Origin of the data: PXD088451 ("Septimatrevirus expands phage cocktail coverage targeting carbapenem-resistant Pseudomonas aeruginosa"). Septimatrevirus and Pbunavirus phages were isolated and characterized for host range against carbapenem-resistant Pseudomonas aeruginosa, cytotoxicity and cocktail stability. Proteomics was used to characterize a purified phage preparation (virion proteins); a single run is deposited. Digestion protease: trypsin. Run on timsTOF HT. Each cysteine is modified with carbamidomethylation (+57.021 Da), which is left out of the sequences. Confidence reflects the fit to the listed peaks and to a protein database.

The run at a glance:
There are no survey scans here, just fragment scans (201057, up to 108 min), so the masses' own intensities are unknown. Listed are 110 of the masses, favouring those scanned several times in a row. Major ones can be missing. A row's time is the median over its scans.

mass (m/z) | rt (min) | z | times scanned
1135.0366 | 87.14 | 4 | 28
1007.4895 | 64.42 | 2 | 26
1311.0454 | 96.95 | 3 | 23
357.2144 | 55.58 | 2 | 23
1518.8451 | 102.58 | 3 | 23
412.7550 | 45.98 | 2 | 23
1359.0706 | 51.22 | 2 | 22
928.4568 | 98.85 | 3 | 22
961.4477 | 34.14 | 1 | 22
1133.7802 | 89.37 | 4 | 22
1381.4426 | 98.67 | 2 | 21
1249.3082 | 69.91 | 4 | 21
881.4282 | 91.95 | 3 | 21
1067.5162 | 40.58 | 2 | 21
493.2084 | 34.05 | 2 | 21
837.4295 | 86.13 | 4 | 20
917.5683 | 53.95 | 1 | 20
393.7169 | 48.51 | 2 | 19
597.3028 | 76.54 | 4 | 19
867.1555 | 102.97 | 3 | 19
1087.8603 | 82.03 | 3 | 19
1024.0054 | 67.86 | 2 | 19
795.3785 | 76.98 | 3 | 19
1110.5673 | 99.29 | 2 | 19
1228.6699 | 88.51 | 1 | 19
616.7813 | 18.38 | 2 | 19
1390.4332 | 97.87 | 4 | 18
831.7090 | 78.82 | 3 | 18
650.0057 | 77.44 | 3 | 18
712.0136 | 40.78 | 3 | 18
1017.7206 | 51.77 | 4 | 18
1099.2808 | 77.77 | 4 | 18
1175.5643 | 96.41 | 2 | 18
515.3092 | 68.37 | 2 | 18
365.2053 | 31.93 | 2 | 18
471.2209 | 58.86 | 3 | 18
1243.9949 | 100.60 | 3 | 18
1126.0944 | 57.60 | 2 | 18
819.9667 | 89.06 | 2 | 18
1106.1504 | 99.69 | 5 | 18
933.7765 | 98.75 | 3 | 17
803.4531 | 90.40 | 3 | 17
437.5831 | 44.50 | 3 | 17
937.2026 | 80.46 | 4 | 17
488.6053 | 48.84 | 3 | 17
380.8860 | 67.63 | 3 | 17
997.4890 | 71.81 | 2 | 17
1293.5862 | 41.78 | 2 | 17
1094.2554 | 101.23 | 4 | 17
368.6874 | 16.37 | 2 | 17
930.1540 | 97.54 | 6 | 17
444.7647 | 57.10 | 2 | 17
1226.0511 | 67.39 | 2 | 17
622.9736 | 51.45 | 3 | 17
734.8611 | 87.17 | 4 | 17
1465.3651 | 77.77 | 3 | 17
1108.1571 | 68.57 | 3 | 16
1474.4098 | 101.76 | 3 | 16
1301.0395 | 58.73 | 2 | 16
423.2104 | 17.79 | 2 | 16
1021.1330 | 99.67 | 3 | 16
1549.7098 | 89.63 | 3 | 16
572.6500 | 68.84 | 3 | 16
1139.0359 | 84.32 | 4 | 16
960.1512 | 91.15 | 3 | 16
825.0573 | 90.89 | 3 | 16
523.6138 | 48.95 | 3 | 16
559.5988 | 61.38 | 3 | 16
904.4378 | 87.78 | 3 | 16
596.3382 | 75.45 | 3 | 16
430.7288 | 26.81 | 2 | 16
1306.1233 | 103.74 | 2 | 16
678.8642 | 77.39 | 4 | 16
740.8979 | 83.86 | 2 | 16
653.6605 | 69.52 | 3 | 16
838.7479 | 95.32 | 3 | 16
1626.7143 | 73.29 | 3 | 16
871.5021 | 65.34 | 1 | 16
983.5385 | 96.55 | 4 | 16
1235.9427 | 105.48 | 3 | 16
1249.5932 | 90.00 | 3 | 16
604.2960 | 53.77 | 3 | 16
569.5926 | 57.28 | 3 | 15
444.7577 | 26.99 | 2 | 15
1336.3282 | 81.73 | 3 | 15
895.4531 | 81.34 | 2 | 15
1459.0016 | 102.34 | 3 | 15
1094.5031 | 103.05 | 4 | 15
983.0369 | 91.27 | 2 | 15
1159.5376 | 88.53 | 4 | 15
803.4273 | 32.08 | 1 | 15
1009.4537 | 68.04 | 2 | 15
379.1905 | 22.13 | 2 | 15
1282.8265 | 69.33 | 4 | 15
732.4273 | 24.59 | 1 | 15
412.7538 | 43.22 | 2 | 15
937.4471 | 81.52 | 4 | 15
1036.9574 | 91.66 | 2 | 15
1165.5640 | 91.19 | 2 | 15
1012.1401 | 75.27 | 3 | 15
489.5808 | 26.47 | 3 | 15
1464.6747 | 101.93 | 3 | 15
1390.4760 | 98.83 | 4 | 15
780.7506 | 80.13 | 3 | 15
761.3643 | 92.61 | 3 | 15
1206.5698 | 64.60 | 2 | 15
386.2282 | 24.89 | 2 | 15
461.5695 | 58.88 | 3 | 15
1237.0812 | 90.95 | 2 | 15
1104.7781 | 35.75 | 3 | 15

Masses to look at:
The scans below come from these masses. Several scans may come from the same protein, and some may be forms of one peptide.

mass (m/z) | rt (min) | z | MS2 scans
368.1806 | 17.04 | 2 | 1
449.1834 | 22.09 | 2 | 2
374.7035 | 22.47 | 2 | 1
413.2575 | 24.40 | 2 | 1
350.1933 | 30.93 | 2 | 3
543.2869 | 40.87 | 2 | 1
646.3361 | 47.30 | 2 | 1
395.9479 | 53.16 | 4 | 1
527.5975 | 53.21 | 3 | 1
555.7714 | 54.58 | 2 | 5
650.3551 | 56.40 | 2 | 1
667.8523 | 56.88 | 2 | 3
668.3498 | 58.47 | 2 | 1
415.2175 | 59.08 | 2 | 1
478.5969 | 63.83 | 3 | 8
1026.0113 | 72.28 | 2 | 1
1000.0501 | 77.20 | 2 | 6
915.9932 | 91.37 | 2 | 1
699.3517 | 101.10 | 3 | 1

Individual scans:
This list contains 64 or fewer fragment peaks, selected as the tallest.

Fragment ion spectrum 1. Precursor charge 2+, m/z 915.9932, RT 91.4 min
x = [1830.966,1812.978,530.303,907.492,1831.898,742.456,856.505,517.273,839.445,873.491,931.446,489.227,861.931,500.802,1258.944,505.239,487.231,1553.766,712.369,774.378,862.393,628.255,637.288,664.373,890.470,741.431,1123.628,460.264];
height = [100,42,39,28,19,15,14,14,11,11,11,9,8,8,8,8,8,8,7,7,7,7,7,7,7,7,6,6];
Interpretation: QASFAIDELNLVANGLR (strong)
Annotation:
530.303: y5
742.456: y7
856.505: y8
505.239: b5
862.393: b8
487.231: b5-18
1830.966: p

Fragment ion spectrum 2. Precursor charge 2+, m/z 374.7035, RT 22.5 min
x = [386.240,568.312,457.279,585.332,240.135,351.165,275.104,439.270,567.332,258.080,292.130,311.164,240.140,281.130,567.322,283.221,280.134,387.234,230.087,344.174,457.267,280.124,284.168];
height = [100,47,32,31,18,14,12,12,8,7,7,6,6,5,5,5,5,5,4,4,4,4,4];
Interpretation: YQAPAAK (very strong)
Annotation:
386.240: y4
457.279: y5
585.332: y6
292.130: b2
568.312: y6-17
275.104: b2-17
240.135: int(APA)

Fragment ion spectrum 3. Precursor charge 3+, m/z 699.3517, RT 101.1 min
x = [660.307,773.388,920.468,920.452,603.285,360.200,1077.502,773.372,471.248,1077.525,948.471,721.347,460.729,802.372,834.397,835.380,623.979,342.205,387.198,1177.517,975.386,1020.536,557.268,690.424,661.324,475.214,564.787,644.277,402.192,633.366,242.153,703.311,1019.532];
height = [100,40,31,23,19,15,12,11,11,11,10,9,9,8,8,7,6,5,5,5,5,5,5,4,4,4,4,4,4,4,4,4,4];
Interpretation: DILESYLNEVFLGQDGQR (very strong)
Annotation:
360.200: y3
603.285: y5
660.307: y6
773.388: y7
387.198: y7^2
920.452: y8
460.729: y8^2
1019.532: y9
342.205: b3
471.248: b4
721.347: b6
948.471: b8
1077.502: b9
920.468: a8
1020.536: y9 M+1

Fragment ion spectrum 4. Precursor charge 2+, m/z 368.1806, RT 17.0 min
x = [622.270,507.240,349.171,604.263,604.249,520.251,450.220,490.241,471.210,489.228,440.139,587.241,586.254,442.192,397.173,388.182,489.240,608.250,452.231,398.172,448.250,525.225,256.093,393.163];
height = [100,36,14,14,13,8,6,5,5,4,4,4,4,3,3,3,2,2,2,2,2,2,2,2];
Interpretation: LDGTSDK (very strong)
Annotation:
349.171: y3
450.220: y4
507.240: y5
622.270: y6
489.228: y5-18
604.263: y6-18

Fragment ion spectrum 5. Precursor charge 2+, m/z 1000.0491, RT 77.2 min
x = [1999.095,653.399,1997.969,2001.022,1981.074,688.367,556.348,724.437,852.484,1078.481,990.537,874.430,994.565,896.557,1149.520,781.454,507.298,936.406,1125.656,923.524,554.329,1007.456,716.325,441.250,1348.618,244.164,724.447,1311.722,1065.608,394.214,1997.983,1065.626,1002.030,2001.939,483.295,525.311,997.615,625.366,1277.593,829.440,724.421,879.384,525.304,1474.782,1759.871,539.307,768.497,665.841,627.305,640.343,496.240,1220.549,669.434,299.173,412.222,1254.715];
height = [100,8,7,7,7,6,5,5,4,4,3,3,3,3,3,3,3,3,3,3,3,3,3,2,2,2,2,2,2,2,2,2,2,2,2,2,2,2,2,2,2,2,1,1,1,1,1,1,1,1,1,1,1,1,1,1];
Interpretation: GPASVLYGEGATGAVINVVPK (very strong)
Annotation:
244.164: y2
556.348: y5
669.434: y6
768.497: y7
896.557: y9
997.615: y10
1125.656: y12
1254.715: y13
1311.722: y14
1474.782: y15
412.222: b5
525.304: b6
688.367: b7
874.430: b9
554.329: y12-18^2
394.214: b5-18
507.298: b6-18
1999.095: p

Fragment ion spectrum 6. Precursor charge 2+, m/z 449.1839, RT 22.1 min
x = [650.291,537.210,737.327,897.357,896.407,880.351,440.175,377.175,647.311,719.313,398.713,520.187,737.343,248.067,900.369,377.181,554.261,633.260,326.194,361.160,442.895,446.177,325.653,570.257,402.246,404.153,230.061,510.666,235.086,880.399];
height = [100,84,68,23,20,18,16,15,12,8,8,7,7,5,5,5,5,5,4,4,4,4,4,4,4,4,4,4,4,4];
Interpretation: CSLCSDR (very strong)
Annotation:
377.175: y3
537.210: y4
650.291: y5
325.653: y5^2
737.327: y6
248.067: b2
361.160: b3
520.187: y4-17
633.260: y5-17
719.313: y6-18
230.061: b2-18
440.175: p-18^2
897.357: p

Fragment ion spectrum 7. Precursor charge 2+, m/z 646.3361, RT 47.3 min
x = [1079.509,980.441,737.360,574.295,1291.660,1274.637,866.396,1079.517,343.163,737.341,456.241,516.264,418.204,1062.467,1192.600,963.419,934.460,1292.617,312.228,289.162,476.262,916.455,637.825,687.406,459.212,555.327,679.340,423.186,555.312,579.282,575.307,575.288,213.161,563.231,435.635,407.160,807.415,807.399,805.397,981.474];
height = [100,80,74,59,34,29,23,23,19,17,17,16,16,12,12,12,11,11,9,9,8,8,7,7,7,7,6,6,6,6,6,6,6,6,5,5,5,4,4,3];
Interpretation: VLVNEYGVEGGR (very strong)
Annotation:
289.162: y3
418.204: y4
574.295: y6
737.360: y7
866.396: y8
980.441: y9
1079.509: y10
1192.600: y11
213.161: b2
312.228: b3
555.312: b5
963.419: y9-17
1062.467: y10-17
637.825: p-17^2
1291.660: p
343.163: int(VNE)

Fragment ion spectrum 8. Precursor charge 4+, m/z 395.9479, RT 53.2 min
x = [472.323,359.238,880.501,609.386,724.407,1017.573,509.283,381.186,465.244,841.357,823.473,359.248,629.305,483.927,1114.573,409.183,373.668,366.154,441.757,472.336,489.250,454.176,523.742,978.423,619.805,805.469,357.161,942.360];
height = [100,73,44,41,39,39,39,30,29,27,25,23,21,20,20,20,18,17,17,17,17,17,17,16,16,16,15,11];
Interpretation: MGFNNHGVDHLLAR (very strong)
Annotation:
359.238: y3
472.323: y4
609.386: y5
724.407: y6
823.473: y7
880.501: y8
1017.573: y9
509.283: y9^2
805.469: y7-18
1114.573: y10-17
366.154: int(NNH)
409.183: int(HGVD)
465.244: int(VDHL)

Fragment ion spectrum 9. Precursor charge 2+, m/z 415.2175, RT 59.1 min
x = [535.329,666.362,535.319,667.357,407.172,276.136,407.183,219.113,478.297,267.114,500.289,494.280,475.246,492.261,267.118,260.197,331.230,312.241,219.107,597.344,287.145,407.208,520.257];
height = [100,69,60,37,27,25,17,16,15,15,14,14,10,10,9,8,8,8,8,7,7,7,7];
Interpretation: YMGFALK (very strong)
Annotation:
260.197: y2
331.230: y3
478.297: y4
535.319: y5
666.362: y6
267.114: a2
407.172: int(MGFA)

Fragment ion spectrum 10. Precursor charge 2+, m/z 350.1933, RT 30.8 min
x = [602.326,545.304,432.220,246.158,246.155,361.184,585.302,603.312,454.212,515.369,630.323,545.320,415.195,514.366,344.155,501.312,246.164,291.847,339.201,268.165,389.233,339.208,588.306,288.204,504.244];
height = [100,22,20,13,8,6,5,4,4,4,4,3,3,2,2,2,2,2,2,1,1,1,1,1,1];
Interpretation: PGLADAR (very strong)
Annotation:
246.155: y2
361.184: y3
432.220: y4
545.304: y5
602.326: y6
268.165: b3
339.201: b4
344.155: y3-17
415.195: y4-17
585.302: y6-17

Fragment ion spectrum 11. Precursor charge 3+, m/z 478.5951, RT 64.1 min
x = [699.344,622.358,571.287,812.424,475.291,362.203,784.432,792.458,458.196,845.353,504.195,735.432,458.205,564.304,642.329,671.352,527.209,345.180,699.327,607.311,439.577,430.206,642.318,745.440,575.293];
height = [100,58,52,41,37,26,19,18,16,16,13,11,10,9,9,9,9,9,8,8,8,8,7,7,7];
Interpretation: DRGELAGIFISQK (very strong)
Annotation:
362.203: y3
475.291: y4
622.358: y5
735.432: y6
792.458: y7
458.196: b4
571.287: b5
642.318: b6
699.344: b7
812.424: b8
345.180: y3-17
430.206: a4
784.432: a8

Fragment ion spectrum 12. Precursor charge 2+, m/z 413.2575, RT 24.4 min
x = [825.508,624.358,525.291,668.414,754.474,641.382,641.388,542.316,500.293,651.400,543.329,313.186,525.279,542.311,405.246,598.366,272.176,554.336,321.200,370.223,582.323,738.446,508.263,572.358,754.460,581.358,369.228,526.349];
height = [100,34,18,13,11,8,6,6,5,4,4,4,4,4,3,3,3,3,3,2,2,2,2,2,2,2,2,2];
Interpretation: ALVNRPR (strong)
Annotation:
272.176: y2
542.316: y4
641.382: y5
321.200: y5^2
754.474: y6
554.336: b5
651.400: b6
525.291: y4-17
624.358: y5-17
369.228: y6-17^2
526.349: a5
825.508: p
370.223: int(VNR)

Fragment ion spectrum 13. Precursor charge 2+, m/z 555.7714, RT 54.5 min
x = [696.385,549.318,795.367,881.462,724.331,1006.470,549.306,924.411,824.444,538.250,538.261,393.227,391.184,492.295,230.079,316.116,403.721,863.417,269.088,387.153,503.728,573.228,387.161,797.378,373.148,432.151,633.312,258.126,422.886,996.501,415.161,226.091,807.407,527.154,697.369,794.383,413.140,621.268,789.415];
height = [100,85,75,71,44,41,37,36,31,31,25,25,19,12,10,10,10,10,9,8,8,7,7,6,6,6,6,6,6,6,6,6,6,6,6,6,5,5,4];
Interpretation: NDGQFGVAFR (very strong)
Annotation:
393.227: y3
492.295: y4
549.318: y5
696.385: y6
824.444: y7
881.462: y8
996.501: y9
230.079: b2
415.161: b4
807.407: y7-17
269.088: b3-18

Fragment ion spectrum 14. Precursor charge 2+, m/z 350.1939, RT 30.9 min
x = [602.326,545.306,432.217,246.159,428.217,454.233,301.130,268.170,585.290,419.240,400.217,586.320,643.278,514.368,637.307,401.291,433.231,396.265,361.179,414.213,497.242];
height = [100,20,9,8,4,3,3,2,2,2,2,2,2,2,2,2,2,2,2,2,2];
Same precursor as scan 10 and at about the same time. Recurring here: scan 10's b3, y2, y3, y4, y5 and y6.
Interpretation: PGLADAR (very strong)
Annotation:
246.159: y2
361.179: y3
432.217: y4
545.306: y5
602.326: y6
268.170: b3
454.233: b5
414.213: y4-18
585.290: y6-17

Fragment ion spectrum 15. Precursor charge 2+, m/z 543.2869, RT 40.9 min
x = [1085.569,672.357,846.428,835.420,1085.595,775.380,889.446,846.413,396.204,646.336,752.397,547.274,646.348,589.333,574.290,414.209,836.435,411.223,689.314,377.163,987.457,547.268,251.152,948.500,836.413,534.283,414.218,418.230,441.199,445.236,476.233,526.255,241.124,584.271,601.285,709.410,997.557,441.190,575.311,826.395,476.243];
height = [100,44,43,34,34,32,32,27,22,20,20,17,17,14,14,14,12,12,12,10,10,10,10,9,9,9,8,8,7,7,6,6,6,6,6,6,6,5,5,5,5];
Interpretation: HLYPVVDDK (very strong)
Annotation:
377.163: y3
476.233: y4
575.311: y5
672.357: y6
835.420: y7
948.500: y8
251.152: b2
414.218: b3
709.410: b6
396.204: b3-18
534.283: p-18^2
1085.569: p
411.223: int(PVVD)
526.255: int(PVVDD)

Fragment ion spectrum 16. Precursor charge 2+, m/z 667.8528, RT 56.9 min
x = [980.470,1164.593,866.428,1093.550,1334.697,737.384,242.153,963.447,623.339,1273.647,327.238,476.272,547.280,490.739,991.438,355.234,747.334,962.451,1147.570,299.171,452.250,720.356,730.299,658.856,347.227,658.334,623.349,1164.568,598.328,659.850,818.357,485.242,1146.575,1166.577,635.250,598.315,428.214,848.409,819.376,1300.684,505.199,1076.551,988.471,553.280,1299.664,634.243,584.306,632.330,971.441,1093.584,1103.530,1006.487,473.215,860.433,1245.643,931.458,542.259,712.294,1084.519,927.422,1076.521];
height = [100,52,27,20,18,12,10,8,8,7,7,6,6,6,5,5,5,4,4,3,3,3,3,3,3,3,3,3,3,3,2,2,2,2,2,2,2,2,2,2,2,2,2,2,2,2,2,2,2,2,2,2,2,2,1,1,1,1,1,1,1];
Interpretation: AVAINENFEISK (very strong)
Annotation:
347.227: y3
476.272: y4
623.339: y5
737.384: y6
866.428: y7
980.470: y8
490.739: y8^2
1093.550: y9
547.280: y9^2
1164.593: y10
632.330: y11^2
242.153: b3
355.234: b4
598.315: b6
988.471: b9
720.356: y6-17
848.409: y7-18
962.451: y8-18
963.447: y8-17
1076.521: y9-17
1146.575: y10-18
1147.570: y10-17
1245.643: y11-18
452.250: b5-17
971.441: b9-17
1084.519: b10-17
327.238: a4
658.856: p-18^2
1334.697: p
299.171: int(AIN)
428.214: int(AINE)

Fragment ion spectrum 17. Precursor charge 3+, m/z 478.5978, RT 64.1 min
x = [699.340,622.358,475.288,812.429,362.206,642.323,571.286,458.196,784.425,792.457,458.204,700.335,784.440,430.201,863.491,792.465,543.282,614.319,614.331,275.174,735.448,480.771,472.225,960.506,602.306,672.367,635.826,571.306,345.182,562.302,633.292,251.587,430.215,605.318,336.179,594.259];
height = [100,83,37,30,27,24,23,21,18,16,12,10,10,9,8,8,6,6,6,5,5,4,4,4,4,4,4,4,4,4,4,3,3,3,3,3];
Same precursor as scan 11 and at about the same time. Shared peaks include that scan's b6, b7, b8, y3, y4, y5, y6 and y7.
Interpretation: DRGELAGIFISQK (very strong)
Annotation:
275.174: y2
362.206: y3
475.288: y4
622.358: y5
735.448: y6
792.465: y7
863.491: y8
458.196: b4
571.286: b5
642.323: b6
699.340: b7
812.429: b8
345.182: y3-17
571.306: b11-18^2
635.826: b12-17^2
614.331: a6
784.440: a8

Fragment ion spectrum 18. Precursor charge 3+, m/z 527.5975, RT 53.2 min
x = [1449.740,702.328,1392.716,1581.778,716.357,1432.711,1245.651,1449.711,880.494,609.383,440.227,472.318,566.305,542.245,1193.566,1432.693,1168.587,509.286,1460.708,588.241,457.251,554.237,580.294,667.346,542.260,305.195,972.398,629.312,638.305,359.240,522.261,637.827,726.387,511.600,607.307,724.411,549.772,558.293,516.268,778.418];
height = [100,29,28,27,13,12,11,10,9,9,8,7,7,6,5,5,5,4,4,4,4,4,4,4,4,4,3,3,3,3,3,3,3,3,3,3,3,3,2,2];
Same neutral mass as scan 8, at another charge and at about the same time. Shared peaks include scan 8's y3, y4, y5, y6, y8 and y9^2.
Interpretation: MGFNNHGVDHLLAR (very strong)
Annotation:
359.240: y3
472.318: y4
609.383: y5
305.195: y5^2
724.411: y6
880.494: y8
509.286: y9^2
566.305: y10^2
1245.651: y11
1392.716: y12
1449.740: y13
972.398: b9
1432.711: y13-17
716.357: y13-18^2

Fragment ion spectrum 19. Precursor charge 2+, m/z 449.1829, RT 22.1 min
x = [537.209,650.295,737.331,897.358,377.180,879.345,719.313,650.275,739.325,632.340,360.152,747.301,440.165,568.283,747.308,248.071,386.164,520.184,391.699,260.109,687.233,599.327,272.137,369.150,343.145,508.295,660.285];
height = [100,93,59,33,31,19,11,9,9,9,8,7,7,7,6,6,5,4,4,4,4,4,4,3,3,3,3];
The same precursor as scan 6 and at about the same time. Recurring here: that scan's b2, y3, y4, y5 and y6.
Interpretation: CSLCSDR (very strong)
Annotation:
377.180: y3
537.209: y4
650.295: y5
737.331: y6
248.071: b2
272.137: y2-18
360.152: y3-17
520.184: y4-17
719.313: y6-18
343.145: b3-18
897.358: p

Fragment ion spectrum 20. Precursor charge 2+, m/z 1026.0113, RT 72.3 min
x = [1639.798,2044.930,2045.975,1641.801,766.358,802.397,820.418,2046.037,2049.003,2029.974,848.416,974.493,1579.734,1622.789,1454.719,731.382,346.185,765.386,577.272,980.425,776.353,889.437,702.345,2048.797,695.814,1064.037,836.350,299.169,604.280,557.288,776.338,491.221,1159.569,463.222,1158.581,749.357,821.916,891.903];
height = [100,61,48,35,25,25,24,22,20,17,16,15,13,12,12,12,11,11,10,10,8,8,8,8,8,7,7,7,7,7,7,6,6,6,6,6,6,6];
Interpretation: unknown

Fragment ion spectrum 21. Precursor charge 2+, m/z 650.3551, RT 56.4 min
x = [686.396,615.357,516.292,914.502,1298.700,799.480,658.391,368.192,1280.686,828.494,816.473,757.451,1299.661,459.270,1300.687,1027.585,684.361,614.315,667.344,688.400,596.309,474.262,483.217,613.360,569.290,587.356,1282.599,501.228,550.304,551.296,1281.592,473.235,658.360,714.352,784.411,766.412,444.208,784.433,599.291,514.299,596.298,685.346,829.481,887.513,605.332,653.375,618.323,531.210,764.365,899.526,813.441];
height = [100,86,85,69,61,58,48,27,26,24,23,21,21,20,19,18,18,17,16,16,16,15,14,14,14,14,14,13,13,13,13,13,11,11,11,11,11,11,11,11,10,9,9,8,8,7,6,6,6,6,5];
Interpretation: GGGTLDLAVGGVQR (very strong)
Annotation:
459.270: y4
516.292: y5
615.357: y6
686.396: y7
799.480: y8
914.502: y9
1027.585: y10
514.299: y10^2
501.228: b6
614.315: b7
685.346: b8
784.411: b9
368.192: b5-18
483.217: b6-18
596.309: b7-18
667.344: b8-18
766.412: b9-18
473.235: a6

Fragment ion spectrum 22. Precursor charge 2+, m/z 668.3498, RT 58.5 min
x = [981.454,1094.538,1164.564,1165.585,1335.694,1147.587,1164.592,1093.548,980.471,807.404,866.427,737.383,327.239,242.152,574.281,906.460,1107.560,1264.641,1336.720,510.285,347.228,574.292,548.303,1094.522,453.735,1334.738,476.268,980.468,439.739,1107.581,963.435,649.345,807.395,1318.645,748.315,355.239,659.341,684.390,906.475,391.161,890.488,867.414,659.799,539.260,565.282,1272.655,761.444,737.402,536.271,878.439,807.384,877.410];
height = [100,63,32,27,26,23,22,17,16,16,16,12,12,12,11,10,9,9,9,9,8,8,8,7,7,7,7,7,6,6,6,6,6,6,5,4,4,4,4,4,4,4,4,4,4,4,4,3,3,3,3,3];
Relative to scan 16, this peptide measures about 0.99 Da heavier. Recurring here: that scan's b3, b4, y3, y4, y6 and y7. Moved by the same mass: that scan's y8 to 981.454, y9 to 1094.538, y10 to 1165.585.
Interpretation: AVAIN(deam)ENFEISK (strong) or AVAINENFEISK as its M+1 isotope (very weak)
Annotation under the best match:
347.228: y3
476.268: y4
737.383: y6
866.427: y7
981.454: y8
1094.538: y9
1165.585: y10
1264.641: y11
242.152: b3
355.239: b4
963.435: y8-18
539.260: y9-17^2
574.281: y10-18^2
327.239: a4
659.341: p-18^2
391.161: int(ENF)

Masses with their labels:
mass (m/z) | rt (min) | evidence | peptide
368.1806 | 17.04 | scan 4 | LDGTSDK
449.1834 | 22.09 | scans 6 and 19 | CSLCSDR
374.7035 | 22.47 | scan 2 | YQAPAAK
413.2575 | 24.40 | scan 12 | ALVNRPR
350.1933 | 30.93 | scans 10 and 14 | PGLADAR
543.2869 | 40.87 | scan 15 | HLYPVVDDK
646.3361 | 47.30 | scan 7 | VLVNEYGVEGGR
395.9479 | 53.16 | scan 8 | MGFNNHGVDHLLAR
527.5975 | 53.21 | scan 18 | MGFNNHGVDHLLAR
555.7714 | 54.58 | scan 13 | NDGQFGVAFR
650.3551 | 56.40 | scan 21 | GGGTLDLAVGGVQR
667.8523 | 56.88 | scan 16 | AVAINENFEISK
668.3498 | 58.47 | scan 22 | AVAIN(deam)ENFEISK
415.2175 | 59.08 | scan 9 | YMGFALK
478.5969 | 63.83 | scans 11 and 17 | DRGELAGIFISQK
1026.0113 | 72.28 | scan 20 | unassigned
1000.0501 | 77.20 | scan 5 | GPASVLYGEGATGAVINVVPK
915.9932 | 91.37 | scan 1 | QASFAIDELNLVANGLR
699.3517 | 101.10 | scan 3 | DILESYLNEVFLGQDGQR